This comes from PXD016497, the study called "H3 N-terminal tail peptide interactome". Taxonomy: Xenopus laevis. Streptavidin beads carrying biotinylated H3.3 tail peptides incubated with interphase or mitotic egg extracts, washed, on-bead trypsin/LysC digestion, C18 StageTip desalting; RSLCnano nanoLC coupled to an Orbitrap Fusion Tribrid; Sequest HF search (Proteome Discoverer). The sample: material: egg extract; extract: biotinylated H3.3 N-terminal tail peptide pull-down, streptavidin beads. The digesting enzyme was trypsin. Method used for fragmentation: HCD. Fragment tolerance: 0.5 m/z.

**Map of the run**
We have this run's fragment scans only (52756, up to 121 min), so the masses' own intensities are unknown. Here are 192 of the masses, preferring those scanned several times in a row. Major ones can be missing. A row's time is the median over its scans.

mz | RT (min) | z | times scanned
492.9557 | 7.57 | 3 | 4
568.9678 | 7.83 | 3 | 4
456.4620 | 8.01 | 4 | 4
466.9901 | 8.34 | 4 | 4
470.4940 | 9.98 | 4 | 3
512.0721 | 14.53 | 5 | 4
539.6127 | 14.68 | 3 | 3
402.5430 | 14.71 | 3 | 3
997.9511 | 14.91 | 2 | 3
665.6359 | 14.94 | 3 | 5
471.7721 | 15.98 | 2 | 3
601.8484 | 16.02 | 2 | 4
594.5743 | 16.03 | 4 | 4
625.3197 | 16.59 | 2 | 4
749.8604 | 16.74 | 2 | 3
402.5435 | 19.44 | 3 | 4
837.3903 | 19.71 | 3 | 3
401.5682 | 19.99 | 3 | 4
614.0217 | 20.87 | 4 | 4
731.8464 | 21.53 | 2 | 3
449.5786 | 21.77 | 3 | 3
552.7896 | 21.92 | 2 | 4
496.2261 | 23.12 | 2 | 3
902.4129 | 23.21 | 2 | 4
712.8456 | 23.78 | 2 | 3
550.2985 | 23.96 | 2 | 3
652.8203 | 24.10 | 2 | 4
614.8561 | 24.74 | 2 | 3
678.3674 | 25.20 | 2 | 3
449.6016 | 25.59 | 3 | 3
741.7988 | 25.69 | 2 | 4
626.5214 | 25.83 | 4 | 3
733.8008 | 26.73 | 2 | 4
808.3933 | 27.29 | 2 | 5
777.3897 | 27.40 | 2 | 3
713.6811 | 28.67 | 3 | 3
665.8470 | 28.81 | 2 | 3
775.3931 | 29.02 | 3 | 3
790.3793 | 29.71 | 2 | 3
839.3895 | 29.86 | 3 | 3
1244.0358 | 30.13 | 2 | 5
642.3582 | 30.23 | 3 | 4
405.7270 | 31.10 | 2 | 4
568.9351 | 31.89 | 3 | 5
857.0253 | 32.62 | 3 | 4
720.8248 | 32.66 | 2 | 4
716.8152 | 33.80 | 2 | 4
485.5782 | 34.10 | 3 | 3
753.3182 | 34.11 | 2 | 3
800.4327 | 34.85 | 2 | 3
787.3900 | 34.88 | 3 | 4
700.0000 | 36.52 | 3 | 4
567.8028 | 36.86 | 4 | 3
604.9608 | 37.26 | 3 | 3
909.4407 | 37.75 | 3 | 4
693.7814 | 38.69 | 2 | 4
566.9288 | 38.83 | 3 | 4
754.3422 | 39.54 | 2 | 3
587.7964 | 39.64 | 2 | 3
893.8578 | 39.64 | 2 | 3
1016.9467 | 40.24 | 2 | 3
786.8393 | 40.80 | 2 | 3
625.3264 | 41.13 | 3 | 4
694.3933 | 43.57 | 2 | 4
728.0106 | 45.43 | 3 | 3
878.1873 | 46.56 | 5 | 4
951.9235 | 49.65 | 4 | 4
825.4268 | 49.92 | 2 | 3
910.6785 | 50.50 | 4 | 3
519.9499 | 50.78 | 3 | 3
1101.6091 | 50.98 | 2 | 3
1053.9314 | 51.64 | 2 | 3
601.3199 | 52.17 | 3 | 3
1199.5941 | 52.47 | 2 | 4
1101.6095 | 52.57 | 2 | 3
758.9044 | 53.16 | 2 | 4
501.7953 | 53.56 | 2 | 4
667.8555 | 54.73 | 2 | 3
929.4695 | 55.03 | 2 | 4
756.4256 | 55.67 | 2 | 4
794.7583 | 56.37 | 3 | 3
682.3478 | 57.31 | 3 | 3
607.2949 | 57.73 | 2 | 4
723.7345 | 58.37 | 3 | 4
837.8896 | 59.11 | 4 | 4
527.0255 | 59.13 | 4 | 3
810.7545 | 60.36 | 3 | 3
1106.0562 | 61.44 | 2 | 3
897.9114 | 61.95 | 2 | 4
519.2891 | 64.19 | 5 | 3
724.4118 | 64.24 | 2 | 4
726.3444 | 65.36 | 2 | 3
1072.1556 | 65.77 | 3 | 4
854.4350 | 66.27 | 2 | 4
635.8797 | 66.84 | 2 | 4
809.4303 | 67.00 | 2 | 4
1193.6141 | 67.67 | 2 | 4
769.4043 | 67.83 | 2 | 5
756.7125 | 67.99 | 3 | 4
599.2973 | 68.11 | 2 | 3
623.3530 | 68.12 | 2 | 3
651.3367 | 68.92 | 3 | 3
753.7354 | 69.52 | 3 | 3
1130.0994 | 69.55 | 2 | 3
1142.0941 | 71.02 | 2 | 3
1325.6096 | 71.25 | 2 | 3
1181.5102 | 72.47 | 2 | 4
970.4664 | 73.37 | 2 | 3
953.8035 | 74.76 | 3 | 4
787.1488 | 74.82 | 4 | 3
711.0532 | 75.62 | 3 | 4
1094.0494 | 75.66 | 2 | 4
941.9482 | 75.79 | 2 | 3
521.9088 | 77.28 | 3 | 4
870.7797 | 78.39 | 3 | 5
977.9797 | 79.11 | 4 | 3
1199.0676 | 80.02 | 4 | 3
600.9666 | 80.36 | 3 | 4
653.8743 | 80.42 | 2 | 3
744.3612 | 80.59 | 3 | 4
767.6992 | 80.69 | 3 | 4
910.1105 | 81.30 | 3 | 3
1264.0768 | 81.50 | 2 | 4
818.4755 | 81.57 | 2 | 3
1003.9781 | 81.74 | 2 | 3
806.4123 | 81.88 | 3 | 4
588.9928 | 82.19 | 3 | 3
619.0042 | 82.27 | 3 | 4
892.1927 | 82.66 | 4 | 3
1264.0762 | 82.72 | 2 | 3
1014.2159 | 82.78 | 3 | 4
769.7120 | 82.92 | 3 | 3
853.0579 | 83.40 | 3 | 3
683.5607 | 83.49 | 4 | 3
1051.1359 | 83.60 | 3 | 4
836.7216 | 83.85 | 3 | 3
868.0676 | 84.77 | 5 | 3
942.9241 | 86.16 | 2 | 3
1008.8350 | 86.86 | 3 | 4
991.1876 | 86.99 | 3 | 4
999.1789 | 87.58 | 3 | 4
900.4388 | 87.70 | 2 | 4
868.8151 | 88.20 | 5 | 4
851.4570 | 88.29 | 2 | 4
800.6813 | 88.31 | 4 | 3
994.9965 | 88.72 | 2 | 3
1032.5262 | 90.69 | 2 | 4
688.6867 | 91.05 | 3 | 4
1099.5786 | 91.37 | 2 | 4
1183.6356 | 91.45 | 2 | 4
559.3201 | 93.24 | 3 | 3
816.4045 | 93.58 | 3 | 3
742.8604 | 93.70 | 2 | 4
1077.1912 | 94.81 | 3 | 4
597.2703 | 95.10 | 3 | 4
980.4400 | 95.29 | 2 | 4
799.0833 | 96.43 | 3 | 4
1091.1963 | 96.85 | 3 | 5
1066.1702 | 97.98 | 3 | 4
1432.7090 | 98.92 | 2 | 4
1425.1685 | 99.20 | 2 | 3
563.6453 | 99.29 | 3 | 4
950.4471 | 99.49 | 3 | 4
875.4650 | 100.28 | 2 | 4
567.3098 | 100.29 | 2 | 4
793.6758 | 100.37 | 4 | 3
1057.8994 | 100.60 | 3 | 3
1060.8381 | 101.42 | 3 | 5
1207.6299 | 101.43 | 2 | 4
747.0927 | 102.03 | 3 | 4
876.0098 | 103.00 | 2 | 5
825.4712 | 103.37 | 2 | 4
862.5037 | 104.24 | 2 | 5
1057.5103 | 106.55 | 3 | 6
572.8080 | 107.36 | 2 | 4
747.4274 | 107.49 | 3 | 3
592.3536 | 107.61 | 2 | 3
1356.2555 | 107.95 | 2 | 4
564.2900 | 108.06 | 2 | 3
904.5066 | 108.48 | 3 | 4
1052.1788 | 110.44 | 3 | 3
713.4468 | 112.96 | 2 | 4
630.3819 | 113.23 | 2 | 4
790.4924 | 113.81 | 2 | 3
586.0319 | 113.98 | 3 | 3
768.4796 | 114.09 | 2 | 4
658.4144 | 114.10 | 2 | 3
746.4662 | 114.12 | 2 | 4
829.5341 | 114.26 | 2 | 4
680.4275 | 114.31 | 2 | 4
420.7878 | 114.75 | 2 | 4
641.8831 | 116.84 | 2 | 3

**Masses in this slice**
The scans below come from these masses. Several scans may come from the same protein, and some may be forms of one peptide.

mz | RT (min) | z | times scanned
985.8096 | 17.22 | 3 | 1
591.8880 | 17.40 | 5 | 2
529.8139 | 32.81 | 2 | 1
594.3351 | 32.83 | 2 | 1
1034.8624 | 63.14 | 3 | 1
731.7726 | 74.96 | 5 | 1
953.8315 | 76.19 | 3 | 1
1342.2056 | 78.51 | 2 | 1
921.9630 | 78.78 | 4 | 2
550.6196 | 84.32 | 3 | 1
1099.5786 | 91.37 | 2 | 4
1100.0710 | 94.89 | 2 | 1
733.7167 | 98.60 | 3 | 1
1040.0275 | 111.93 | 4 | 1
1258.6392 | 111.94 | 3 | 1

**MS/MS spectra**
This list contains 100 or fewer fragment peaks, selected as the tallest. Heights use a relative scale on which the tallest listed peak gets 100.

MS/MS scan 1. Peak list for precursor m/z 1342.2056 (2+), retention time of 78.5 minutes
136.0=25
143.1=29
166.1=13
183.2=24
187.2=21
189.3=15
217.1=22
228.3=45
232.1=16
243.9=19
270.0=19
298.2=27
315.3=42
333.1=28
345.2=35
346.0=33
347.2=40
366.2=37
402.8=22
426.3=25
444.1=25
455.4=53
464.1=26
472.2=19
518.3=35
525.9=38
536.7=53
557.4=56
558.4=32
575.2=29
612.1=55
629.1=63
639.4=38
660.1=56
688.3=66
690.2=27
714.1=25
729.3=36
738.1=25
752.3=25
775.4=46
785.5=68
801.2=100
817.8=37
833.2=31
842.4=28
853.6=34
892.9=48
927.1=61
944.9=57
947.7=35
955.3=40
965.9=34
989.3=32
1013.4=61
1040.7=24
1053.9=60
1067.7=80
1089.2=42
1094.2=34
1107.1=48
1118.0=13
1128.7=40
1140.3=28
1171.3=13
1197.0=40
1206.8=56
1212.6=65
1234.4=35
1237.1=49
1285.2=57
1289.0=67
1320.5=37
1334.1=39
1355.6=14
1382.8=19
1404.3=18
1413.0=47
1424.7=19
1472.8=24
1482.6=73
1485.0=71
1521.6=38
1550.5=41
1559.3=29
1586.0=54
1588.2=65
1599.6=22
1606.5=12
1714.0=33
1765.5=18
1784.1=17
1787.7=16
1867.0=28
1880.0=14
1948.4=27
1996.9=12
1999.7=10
Suggested sequence: VSGVECLIVANDATVKGGSYYPITVK (near certain)
Source protein: Methylcrotonoyl-CoA carboxylase beta chain, mitochondrial (mccc2.S, A2VD97)
Ion assignments:
Imm-Y	136.0
b2	187.2
b3	243.9
y3	347.2
a5	444.1
b5	472.2
y5	557.4
b6	575.2
b7	688.3
b8	801.2
y22++	1171.3
y11	1212.6
b14-NH3	1355.6
y13	1413.0
b16	1599.6
b18	1714.0

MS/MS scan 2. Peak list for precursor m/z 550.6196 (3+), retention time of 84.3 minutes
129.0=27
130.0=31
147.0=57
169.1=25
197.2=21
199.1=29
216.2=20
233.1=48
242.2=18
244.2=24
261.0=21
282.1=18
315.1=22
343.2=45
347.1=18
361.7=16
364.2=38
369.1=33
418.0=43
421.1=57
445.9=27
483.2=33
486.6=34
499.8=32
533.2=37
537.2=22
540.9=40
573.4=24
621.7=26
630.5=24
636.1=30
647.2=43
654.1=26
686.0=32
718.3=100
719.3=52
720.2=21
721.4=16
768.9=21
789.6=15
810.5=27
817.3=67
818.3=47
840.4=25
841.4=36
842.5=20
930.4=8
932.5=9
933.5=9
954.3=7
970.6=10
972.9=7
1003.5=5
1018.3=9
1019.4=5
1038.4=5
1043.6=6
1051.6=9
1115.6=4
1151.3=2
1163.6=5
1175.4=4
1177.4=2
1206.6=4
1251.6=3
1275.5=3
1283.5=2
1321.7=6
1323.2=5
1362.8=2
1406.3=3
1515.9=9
Suggested sequence: VSGVEC[Dioxidation]LIVANDATVK (very likely)
Source protein: Methylcrotonoyl-CoA carboxylase beta chain, mitochondrial (mccc2.S, A2VD97)
Ion assignments:
y1-H2O	129.0
y1-NH3	130.0
y1	147.0
b2-H2O	169.1
a4	315.1
b4	343.2
y3	347.1
y5	533.2
y6	647.2
y12++	654.1
y7	718.3
y7 isotope	719.3
y8	817.3
y9	930.4
b9	932.5
b10	1003.5
y10	1043.6
a13	1275.5

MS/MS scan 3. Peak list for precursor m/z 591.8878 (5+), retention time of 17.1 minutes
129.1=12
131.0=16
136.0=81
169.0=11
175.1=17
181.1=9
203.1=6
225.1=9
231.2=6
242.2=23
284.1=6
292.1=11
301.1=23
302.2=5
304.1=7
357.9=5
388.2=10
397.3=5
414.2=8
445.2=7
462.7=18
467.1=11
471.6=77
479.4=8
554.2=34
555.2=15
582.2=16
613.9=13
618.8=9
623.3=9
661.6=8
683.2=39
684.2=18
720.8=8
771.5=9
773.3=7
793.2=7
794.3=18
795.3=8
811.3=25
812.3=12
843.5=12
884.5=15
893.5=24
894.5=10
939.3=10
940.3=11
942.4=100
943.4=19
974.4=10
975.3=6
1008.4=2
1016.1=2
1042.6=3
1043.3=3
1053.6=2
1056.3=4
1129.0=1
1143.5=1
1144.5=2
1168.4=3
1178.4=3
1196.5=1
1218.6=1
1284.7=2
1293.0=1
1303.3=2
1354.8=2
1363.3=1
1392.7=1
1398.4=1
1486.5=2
Suggested sequence: YHGDKVATIGTKPDSNTPVYQESYER (near certain)
Source protein: Methylcrotonoyl-CoA carboxylase beta chain, mitochondrial (mccc2.S, A2VD97)
Ion assignments:
Imm-Y	136.0
y1	175.1
b2-NH3	284.1
b2 or b5++	301.1
y2	304.1
b3	357.9
y3	467.1
y4	554.2
y4 isotope	555.2
y5	683.2
y5 isotope	684.2
y6-H2O	793.2
y13++ or y6-NH3	794.3
y6	811.3
y6 isotope	812.3
b17-H2O++	884.5
b17++	893.5
b18++	942.4
y7	974.4
y7 isotope	975.3
y8-NH3	1056.3
b11	1143.5

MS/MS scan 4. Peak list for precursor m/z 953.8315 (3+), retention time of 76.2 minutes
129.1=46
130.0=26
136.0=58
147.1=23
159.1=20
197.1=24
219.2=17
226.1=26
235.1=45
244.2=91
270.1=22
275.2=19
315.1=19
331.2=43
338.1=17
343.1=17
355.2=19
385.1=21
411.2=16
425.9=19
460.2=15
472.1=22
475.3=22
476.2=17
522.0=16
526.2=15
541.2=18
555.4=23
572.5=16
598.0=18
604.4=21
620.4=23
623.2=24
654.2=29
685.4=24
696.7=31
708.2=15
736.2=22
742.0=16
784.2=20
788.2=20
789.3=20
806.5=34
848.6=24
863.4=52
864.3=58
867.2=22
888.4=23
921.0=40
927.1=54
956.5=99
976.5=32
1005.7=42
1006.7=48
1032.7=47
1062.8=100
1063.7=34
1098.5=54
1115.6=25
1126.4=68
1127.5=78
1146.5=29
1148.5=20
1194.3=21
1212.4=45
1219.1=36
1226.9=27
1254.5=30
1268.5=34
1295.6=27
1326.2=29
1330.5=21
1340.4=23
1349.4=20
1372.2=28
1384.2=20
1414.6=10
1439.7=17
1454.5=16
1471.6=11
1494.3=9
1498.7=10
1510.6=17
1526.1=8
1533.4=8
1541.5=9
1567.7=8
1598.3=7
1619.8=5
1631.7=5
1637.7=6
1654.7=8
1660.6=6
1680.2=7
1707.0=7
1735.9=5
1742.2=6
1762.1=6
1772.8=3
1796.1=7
Suggested sequence: VSGVEC[Trioxidation]LIVANDATVKGGSYYPITVKK (very likely)
Source protein: Methylcrotonoyl-CoA carboxylase beta chain, mitochondrial (mccc2.S, A2VD97)
Ion assignments:
y1-H2O	129.1
Imm-Y	136.0
y1	147.1
a2	159.1
b3-H2O	226.1
b3	244.2
y2	275.2
a4	315.1
b4	343.1
b5	472.1
y4	475.3
b6	623.2
y6	685.4
b7	736.2
y15++	806.5
y7	848.6
y16++	864.3
y17++ or y26+++	921.0
y18++	956.5
b20++	1006.7
y20++	1062.8
y9	1098.5
b22-H2O++	1127.5
y11	1212.4
y13	1439.7
a16	1619.8

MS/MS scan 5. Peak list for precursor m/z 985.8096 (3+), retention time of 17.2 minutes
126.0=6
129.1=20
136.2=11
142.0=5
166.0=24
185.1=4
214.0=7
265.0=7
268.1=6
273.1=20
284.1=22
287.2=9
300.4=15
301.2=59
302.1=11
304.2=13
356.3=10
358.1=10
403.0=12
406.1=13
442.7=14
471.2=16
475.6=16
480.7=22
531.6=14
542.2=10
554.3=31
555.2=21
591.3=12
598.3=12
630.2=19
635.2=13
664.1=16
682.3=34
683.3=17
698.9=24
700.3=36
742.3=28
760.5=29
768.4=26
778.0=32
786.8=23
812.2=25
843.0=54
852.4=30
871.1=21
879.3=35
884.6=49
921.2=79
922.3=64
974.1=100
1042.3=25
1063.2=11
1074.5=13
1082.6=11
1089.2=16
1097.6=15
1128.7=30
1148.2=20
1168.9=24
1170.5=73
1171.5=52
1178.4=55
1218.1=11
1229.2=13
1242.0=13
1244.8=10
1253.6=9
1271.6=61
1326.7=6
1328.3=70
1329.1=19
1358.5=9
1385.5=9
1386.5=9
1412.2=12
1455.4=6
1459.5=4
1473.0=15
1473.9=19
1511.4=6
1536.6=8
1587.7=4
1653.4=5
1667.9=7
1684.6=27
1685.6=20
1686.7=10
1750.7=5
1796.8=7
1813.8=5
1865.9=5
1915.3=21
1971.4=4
The same neutral mass as scan 3, in a different charge state and at about the same time. Recurring here: that scan's b3, y2, y4 and y7.
Suggested sequence: YHGDKVATIGTKPDSNTPVYQESYER (near certain)
Source protein: Methylcrotonoyl-CoA carboxylase beta chain, mitochondrial (mccc2.S, A2VD97)
Ion assignments:
a2	273.1
b2 or b5++	301.2
y2	304.2
b3	358.1
y6++	406.1
y4	554.3
b6-H2O	682.3
b6	700.3
b14++	742.3
y14++ or b16++	843.0
y7	974.1
b10 or y18++	1042.3
y20++	1128.7
y9	1170.5
y9 isotope	1171.5
y21++	1178.4
y22++	1242.0
b12-H2O or y10-H2O	1253.6
y10 or b12	1271.6
b24++	1326.7
y24++	1328.3
y11	1385.5
y11 isotope	1386.5
y13	1587.7
y14 or b16	1684.6
b18-NH3	1865.9

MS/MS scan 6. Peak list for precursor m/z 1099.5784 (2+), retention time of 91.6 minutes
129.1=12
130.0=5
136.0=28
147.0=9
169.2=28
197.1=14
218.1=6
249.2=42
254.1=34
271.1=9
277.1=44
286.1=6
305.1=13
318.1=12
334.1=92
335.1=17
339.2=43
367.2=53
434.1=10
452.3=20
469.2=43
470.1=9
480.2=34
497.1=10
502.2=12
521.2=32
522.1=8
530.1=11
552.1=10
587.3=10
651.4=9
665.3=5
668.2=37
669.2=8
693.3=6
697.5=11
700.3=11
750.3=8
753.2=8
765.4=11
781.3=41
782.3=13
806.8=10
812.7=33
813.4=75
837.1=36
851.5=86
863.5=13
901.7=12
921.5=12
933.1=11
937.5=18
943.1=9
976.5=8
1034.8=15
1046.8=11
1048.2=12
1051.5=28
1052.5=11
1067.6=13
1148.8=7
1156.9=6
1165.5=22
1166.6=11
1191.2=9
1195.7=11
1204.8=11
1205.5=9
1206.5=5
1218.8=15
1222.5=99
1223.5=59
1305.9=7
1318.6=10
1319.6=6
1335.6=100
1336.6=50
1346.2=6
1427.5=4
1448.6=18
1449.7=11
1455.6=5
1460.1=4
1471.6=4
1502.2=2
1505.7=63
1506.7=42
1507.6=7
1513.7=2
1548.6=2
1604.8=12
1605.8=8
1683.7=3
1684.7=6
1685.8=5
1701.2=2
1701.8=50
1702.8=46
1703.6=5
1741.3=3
Suggested sequence: IYGYPVGIIGNNGVLFSESAK (near certain)
Source protein: a variant or close relative of Methylcrotonoyl-CoA carboxylase beta chain, mitochondrial (mccc2.S, A2VD97)
Ion assignments:
y1-H2O	129.1
Imm-Y	136.0
y1	147.0
y2	218.1
a2	249.2
b2	277.1
y3	305.1
b3	334.1
y4	434.1
b4	497.1
y5	521.2
y5 isotope	522.1
a6	665.3
y6	668.2
y6 isotope	669.2
b6	693.3
b7	750.3
y7	781.3
y7 isotope	782.3
y17++	851.5
b8	863.5
y18++	933.1
y9	937.5
b9	976.5
y10	1051.5
y10 isotope	1052.5
y11	1165.5
y11 isotope	1166.6
y12	1222.5
y12 isotope	1223.5
b13	1318.6
b13 isotope	1319.6
y13	1335.6
y13 isotope	1336.6
y14	1448.6
y14 isotope	1449.7
y15	1505.7
y15 isotope	1506.7
b15-NH3	1513.7
y16	1604.8
y16 isotope	1605.8
y17-H2O	1683.7
y17-NH3	1684.7
y17-NH3 isotope	1685.8
y17	1701.8
y17 isotope	1702.8

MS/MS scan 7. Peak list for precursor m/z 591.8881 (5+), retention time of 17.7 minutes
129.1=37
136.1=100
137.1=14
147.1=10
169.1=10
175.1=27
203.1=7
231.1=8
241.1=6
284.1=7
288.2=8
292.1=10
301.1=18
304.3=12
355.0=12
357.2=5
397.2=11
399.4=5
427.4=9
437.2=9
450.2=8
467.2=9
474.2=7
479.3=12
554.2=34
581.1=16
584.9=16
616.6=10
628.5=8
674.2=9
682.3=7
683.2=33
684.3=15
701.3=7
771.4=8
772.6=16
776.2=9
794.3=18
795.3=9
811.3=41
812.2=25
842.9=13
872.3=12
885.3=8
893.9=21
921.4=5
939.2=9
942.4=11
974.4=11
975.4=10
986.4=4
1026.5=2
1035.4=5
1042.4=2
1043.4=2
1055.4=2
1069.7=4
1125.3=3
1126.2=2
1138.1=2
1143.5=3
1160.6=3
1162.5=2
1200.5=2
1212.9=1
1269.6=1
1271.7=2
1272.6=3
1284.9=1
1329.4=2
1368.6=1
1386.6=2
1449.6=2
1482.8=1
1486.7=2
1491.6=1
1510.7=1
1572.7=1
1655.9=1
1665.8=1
The same precursor as scan 3. Shared peaks include scan 3's b18++, y1, y2, y3, y4, y5, y6 and y7.
Suggested sequence: YHGDKVATIGTKPDSNTPVYQESYER (near certain)
Source protein: Methylcrotonoyl-CoA carboxylase beta chain, mitochondrial (mccc2.S, A2VD97)
Ion assignments:
Imm-Y	136.1
y1	175.1
b2-NH3	284.1
b2	301.1
y2	304.3
b8++	437.2
y3-NH3	450.2
y3	467.2
y4	554.2
b18+++	628.5
b6-H2O	682.3
y5	683.2
y5 isotope	684.3
b7	771.4
y13++ or y6-NH3	794.3
y6	811.3
y6 isotope	812.2
y14++ or b16++	842.9
b8	872.3
b17++	893.9
b18++	942.4
y7	974.4
y17++	986.4
y8-H2O	1055.4
b11	1143.5

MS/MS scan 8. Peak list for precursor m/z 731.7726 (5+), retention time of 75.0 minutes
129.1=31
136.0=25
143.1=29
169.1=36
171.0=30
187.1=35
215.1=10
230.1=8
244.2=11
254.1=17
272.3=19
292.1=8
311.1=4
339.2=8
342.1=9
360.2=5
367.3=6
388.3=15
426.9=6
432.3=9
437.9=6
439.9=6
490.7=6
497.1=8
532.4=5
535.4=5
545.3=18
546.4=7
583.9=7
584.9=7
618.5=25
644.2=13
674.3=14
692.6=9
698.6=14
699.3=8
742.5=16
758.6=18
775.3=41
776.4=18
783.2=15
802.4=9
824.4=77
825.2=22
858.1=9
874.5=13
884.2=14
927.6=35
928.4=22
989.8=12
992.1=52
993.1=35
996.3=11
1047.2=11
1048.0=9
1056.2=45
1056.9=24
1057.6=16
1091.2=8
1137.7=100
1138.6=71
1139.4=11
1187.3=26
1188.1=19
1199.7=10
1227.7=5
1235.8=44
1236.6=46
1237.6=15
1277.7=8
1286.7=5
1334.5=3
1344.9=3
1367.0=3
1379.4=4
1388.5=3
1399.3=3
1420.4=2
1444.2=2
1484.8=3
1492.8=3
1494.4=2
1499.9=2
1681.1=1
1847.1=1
Suggested sequence: VATIGTKPDSNTPVYQESYERMEALVTELKER (near certain)
Source protein: Methylcrotonoyl-CoA carboxylase beta chain, mitochondrial (mccc2.S, A2VD97)
Ion assignments:
Imm-Y	136.0
a2	143.1
b2	171.0
a3	244.2
b3-H2O	254.1
b3 or b6++	272.3
b4-H2O	367.3
y6++	388.3
y3	432.3
y7++	437.9
y4	545.3
y4 isotope	546.4
y5	674.3
y18+++	758.6
y6	775.3
y6 isotope	776.4
y13++	802.4
y20+++	824.4
y21+++	858.1
y7	874.5
y14++ or b24-H2O+++	884.2
y15++ or b25+++	927.6
y16++	992.1
y17-H2O++	1047.2
y17++	1056.2
y18++	1137.7
y19++	1187.3
y20++	1235.8
y24++	1444.2
y25++	1492.8

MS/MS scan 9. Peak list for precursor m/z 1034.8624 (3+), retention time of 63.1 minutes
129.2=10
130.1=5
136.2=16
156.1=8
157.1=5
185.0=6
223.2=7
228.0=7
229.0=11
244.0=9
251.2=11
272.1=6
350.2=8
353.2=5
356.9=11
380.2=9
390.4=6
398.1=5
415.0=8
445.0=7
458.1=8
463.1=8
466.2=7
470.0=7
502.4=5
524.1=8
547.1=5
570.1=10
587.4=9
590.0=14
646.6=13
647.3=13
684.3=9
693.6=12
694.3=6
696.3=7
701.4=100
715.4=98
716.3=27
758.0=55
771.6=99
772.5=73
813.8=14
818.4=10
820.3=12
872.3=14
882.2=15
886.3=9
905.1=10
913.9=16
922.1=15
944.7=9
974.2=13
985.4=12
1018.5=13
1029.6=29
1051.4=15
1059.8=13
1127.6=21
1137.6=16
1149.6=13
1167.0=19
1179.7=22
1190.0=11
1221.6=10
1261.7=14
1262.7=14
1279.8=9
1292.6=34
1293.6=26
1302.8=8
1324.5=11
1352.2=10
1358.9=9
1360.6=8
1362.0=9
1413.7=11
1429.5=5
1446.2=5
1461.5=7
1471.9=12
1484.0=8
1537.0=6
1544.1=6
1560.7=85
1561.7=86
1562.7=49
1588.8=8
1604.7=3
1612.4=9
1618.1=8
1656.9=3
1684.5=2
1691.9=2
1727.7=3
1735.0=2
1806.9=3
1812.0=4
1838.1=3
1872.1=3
Suggested sequence: HLRAQEIAMQNHLPCVYLVDSGGANLPR (near certain)
Source protein: Methylcrotonoyl-CoA carboxylase beta chain, mitochondrial (mccc2.S, A2VD97)
Ion assignments:
Imm-Y	136.2
a2	223.2
b2	251.2
y2	272.1
y5	570.1
b10++	590.0
b11++	647.3
y7	684.3
b12++	715.4
y8	771.6
b15++	872.3
y9	886.3
b26+++	944.7
y10	985.4
b18++	1059.8
b20++	1167.0
y12	1261.7
b11	1292.6
b11 isotope	1293.6
b24++	1302.8
y13	1360.6
b12	1429.5
y15	1560.7
y15 isotope	1561.7

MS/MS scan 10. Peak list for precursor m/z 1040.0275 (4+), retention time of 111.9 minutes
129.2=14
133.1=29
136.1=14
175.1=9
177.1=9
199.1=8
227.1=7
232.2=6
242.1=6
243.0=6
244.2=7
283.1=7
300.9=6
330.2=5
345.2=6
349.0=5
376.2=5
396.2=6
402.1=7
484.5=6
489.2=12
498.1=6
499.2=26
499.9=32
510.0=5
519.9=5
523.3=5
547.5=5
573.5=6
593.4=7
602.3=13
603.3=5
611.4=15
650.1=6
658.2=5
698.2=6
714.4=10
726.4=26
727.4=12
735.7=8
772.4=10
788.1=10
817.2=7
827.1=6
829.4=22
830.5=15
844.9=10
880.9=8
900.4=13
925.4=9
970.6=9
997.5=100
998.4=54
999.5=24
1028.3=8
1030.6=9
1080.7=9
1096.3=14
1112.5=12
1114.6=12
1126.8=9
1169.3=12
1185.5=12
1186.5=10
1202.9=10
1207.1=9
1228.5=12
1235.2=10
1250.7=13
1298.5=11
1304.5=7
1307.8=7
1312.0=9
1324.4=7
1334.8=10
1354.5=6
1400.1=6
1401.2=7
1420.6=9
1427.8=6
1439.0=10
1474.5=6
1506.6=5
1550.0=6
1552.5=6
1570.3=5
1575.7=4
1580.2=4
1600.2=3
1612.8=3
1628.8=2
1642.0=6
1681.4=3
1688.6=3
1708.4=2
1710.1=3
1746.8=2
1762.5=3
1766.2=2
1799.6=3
Suggested sequence: IDRLIDPGSAFLEFSQFAGYQLYGNEEVPAGGIISGIGR (near certain)
Source protein: Methylcrotonoyl-CoA carboxylase beta chain, mitochondrial (mccc2.S, A2VD97)
Ion assignments:
Imm-Y	136.1
y1	175.1
y3	345.2
y4	402.1
y5	489.2
b4	498.1
y11++	499.2
b10++	519.9
y6	602.3
y6 isotope	603.3
b5	611.4
b13++	714.4
b6	726.4
b6 isotope	727.4
y8	772.4
b14++	788.1
y9	829.4
y9 isotope	830.5
y17++	844.9
y10	900.4
y11	997.5
y11 isotope	998.4
b20++	1114.6
b11	1185.5
b11 isotope	1186.5
b22++	1235.2
b12	1298.5
b23-H2O++	1307.8
y14	1354.5
b13	1427.8

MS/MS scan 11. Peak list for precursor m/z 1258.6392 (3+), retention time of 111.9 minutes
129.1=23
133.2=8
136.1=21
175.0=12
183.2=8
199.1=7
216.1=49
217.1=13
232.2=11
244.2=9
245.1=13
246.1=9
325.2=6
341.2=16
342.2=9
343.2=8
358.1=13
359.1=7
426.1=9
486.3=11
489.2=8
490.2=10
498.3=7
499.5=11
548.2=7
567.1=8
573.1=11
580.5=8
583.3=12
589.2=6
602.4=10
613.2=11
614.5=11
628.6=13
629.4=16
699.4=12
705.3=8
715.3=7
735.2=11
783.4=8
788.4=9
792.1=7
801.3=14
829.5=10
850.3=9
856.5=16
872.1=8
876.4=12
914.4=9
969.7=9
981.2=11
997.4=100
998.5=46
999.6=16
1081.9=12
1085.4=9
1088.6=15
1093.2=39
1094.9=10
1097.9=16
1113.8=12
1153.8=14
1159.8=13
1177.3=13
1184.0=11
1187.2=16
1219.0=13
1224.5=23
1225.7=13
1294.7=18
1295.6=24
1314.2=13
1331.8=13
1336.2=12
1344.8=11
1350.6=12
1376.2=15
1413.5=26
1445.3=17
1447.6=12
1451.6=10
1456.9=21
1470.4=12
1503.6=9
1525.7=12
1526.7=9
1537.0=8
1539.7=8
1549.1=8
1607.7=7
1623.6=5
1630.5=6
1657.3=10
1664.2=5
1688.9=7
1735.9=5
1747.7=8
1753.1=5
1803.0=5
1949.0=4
Suggested sequence: LIDPGSAFLEFSQFAGYQLYGNEEVPAGGIISGIGR at M+1 (very likely)
Source protein: Methylcrotonoyl-CoA carboxylase beta chain, mitochondrial (mccc2.S, A2VD97)
Ion assignments:
Imm-Y	136.1
y1	175.0
a2	199.1
y2	232.2
y5++	245.1
y7++	358.1
y5	489.2
y11++	499.5
b6	583.3
y6	602.4
y7	715.3
b8-H2O	783.4
b8	801.3
y9	829.5
b9	914.4
y11	997.4
y11 isotope	998.5
y15-NH3	1451.6
y16	1525.7
y16 isotope	1526.7
b15	1623.6
y17	1688.9

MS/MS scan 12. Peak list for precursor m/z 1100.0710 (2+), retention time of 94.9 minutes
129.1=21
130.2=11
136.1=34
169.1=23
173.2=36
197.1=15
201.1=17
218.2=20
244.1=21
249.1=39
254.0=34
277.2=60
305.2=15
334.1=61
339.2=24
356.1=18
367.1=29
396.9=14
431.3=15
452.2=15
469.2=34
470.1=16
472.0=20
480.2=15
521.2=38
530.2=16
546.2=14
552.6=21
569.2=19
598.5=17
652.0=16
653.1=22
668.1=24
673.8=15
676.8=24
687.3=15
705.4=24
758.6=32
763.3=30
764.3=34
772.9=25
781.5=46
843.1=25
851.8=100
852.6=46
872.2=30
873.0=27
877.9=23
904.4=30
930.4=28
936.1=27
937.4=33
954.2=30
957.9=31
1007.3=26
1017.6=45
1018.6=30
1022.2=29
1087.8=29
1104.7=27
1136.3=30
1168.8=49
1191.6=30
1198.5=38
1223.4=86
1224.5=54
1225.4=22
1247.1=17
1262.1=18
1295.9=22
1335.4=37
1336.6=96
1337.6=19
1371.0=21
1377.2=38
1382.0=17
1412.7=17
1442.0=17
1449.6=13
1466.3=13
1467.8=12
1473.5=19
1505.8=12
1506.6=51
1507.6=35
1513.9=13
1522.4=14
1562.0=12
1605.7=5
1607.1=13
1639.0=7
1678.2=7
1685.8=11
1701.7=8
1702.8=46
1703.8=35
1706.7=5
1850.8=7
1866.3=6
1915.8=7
Against scan 6, the neutral mass is about 0.99 Da heavier. Shared peaks include scan 6's b3, y2, y3, y5, y6, y7, y9 and y17++.
Suggested sequence: IYGYPVGIIGNN[Deamidated]GVLFSESAK (very likely) or IYGYPVGIIGN[Deamidated]NGVLFSESAK (long shot)
Source protein: a variant or close relative of Methylcrotonoyl-CoA carboxylase beta chain, mitochondrial (mccc2.S, A2VD97)
Ion assignments (best match):
y1-H2O	129.1
Imm-Y	136.1
y2-NH3	201.1
y2	218.2
a2	249.1
b2	277.2
y3	305.2
b3	334.1
a4	469.2
y5	521.2
y6	668.1
y7-H2O	763.3
y7	781.5
y17++	851.8
y9	937.4
y12	1223.4
y12 isotope	1224.5
y13	1336.6
y13 isotope	1337.6
y14	1449.6
y15	1506.6
y15 isotope	1507.6
y16	1605.7
y17-NH3	1685.8
y17	1702.8
y17 isotope	1703.8

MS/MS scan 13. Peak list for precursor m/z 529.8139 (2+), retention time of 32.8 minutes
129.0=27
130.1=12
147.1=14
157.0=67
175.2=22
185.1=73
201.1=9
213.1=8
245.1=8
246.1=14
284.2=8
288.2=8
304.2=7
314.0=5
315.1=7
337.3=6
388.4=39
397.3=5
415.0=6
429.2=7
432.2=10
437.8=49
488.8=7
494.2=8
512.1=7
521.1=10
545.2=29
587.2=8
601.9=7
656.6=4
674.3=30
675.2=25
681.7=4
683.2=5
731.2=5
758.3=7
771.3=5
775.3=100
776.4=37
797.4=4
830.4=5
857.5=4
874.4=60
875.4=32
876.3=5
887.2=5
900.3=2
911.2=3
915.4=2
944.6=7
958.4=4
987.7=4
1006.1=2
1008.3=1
Against scan 8, the neutral mass is about 2596.21 Da lighter. Shared peaks include that scan's y3, y4, y5, y6, y6++, y7 and y7++.
Suggested sequence: ALVTELKER (near certain)
Source protein: Methylcrotonoyl-CoA carboxylase beta chain, mitochondrial (mccc2.S, A2VD97)
Ion assignments:
a2 or y1-H2O	157.0
y1	175.2
b2	185.1
b3	284.2
y2	304.2
y6++	388.4
y3	432.2
y7++	437.8
y8++	494.2
precursor-H2O++	521.1
y4	545.2
y5	674.3
y6-NH3	758.3
y6	775.3
y6 isotope	776.4
y7	874.4
y7 isotope	875.4

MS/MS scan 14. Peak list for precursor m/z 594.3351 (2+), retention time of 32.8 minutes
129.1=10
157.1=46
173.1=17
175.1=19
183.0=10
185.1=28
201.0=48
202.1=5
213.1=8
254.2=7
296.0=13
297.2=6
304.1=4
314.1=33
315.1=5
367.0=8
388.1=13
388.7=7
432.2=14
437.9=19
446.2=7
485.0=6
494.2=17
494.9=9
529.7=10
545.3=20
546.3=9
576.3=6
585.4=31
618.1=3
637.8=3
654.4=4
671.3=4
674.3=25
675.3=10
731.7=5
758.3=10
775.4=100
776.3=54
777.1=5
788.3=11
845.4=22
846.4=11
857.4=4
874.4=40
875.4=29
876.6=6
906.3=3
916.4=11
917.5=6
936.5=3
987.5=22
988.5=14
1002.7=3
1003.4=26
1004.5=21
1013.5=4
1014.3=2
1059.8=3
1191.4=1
Relative to scan 13, the neutral mass is about 129.04 Da heavier. Shared peaks include scan 13's y3, y4, y5, y6, y6++, y7, y7++ and y8++. Moved by the same mass: that scan's b2 to 314.1 (b3 here).
Suggested sequence: EALVTELKER (near certain)
Source protein: Methylcrotonoyl-CoA carboxylase beta chain, mitochondrial (mccc2.S, A2VD97)
Ion assignments:
y1-H2O	157.1
a2	173.1
y1	175.1
b2-H2O	183.0
b2	201.0
b3-H2O	296.0
y2	304.1
b3	314.1
y6++	388.1
y3	432.2
y7++	437.9
y8++	494.2
y9++	529.7
y4	545.3
y4 isotope	546.3
precursor-H2O++	585.4
y5	674.3
y5 isotope	675.3
y6-NH3	758.3
y6	775.4
y6 isotope	776.3
y7-NH3	857.4
y7	874.4
y8	987.5
y8 isotope	988.5
b9	1013.5
b9 isotope	1014.3

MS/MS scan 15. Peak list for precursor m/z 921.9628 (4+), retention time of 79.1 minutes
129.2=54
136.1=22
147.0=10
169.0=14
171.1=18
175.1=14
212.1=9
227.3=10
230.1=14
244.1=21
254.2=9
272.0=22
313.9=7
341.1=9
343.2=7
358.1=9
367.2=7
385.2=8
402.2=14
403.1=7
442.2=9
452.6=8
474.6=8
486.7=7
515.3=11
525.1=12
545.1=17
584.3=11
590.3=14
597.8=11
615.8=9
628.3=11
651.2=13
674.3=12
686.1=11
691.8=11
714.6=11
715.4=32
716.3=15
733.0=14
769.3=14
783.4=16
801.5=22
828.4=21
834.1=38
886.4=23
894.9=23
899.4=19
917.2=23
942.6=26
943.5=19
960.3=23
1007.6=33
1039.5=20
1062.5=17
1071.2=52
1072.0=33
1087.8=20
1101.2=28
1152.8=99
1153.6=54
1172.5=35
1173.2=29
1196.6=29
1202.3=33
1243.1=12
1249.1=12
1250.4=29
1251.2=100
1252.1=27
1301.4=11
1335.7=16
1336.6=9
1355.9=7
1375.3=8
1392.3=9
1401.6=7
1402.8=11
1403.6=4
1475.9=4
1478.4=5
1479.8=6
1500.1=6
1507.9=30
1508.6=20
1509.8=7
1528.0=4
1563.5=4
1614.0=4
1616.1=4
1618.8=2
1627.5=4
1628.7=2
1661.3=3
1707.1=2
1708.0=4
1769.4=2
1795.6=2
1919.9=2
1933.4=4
Suggested sequence: VATIGTKPDSNTPVYQESYE[Methyl]RM[Oxidation]EALVTELKER (long shot) or VATIGTKPDSNTPVYQESYERM[Oxidation]E[Methyl]ALVTELKER (long shot) or VATIGTKPDSNTPVYQESYER[Methyl]M[Oxidation]EALVTELKER (long shot)
Source protein: Methylcrotonoyl-CoA carboxylase beta chain, mitochondrial (mccc2.S, A2VD97), if the peptide is right
Ion assignments (best match):
Imm-Y	136.1
b2	171.1
y1	175.1
a3	244.1
b3-H2O	254.2
b3	272.0
b4-H2O	367.2
b4	385.2
b5	442.2
a6	515.3
y4	545.1
y5	674.3
b14++	691.8
y17+++	714.6
y20+++	834.1
y15++ or a10	942.6
y17++	1071.2
y28+++	1101.2
y18++	1152.8
y30+++	1172.5
y19++	1202.3
y21++	1301.4
y23++	1401.6
y25++	1507.9
b15-NH3	1528.0
b29++	1627.5

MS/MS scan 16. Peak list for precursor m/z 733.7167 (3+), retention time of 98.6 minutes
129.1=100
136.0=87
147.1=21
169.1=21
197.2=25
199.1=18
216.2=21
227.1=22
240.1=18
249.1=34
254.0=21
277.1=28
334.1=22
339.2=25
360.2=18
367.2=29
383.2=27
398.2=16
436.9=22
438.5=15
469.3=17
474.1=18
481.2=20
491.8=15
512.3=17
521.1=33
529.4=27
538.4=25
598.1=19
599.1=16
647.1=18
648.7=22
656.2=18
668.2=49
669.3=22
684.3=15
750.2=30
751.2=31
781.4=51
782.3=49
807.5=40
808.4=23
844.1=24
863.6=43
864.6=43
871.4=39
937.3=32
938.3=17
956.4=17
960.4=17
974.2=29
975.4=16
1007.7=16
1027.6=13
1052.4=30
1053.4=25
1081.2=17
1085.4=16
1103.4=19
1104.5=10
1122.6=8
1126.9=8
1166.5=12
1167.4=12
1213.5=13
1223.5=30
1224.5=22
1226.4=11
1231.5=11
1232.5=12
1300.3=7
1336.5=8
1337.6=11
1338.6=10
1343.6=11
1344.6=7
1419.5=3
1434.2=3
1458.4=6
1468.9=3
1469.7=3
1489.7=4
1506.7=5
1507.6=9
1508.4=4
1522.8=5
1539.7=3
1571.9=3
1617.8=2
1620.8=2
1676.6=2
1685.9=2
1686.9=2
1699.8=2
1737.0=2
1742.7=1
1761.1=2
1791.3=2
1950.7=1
The same neutral mass as scan 12, in a different charge state, but 4 min later. Recurring here: scan 12's b3, y5, y6, y7, y9, y12, y13 and y15.
Suggested sequence: IYGYPVGIIGNN[Deamidated]GVLFSESAK (very likely)
Source protein: a variant or close relative of Methylcrotonoyl-CoA carboxylase beta chain, mitochondrial (mccc2.S, A2VD97)
Ion assignments:
y1-H2O	129.1
Imm-Y	136.0
y1	147.1
a2	249.1
b2	277.1
b3	334.1
y9++	469.3
y5	521.1
y6	668.2
y6 isotope	669.3
b7	750.2
y7	781.4
y9	937.3
y9 isotope	938.3
y10	1052.4
y10 isotope	1053.4
y11	1166.5
y12	1223.5
y12 isotope	1224.5
y13	1336.5
y15-NH3	1489.7
y15	1506.7

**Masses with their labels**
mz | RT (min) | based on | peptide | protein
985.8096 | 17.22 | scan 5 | YHGDKVATIGTKPDSNTPVYQESYER | mccc2.S
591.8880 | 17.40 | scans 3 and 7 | YHGDKVATIGTKPDSNTPVYQESYER | mccc2.S
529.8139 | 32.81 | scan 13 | ALVTELKER | mccc2.S
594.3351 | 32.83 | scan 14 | EALVTELKER | mccc2.S
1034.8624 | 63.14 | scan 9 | HLRAQEIAMQNHLPCVYLVDSGGANLPR | mccc2.S
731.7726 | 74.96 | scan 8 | VATIGTKPDSNTPVYQESYERMEALVTELKER | mccc2.S
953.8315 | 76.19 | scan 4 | VSGVEC[Trioxidation]LIVANDATVKGGSYYPITVKK | mccc2.S
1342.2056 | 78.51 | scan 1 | VSGVECLIVANDATVKGGSYYPITVK | mccc2.S
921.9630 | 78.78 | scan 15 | VATIGTKPDSNTPVYQESYE[Methyl]RM[Oxidation]EALVTELKER (only a guess) | mccc2.S, if the peptide is right
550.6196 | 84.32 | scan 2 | VSGVEC[Dioxidation]LIVANDATVK | mccc2.S
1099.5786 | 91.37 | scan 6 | IYGYPVGIIGNNGVLFSESAK | a variant or close relative of mccc2.S
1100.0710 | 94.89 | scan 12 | IYGYPVGIIGNN[Deamidated]GVLFSESAK (site uncertain) | a variant or close relative of mccc2.S
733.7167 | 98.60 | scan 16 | IYGYPVGIIGNN[Deamidated]GVLFSESAK | a variant or close relative of mccc2.S
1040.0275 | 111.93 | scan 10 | IDRLIDPGSAFLEFSQFAGYQLYGNEEVPAGGIISGIGR | mccc2.S
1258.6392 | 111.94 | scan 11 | LIDPGSAFLEFSQFAGYQLYGNEEVPAGGIISGIGR at M+1 | mccc2.S

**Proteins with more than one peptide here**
- Scans 1, 2, 3, 4, 5, 6, 7, 8, 9, 10, 11, 12, 13, 14 and 16: 11 peptides of Methylcrotonoyl-CoA carboxylase beta chain, mitochondrial (mccc2.S, A2VD97) or of its close relatives. Scan 15 may belong here too.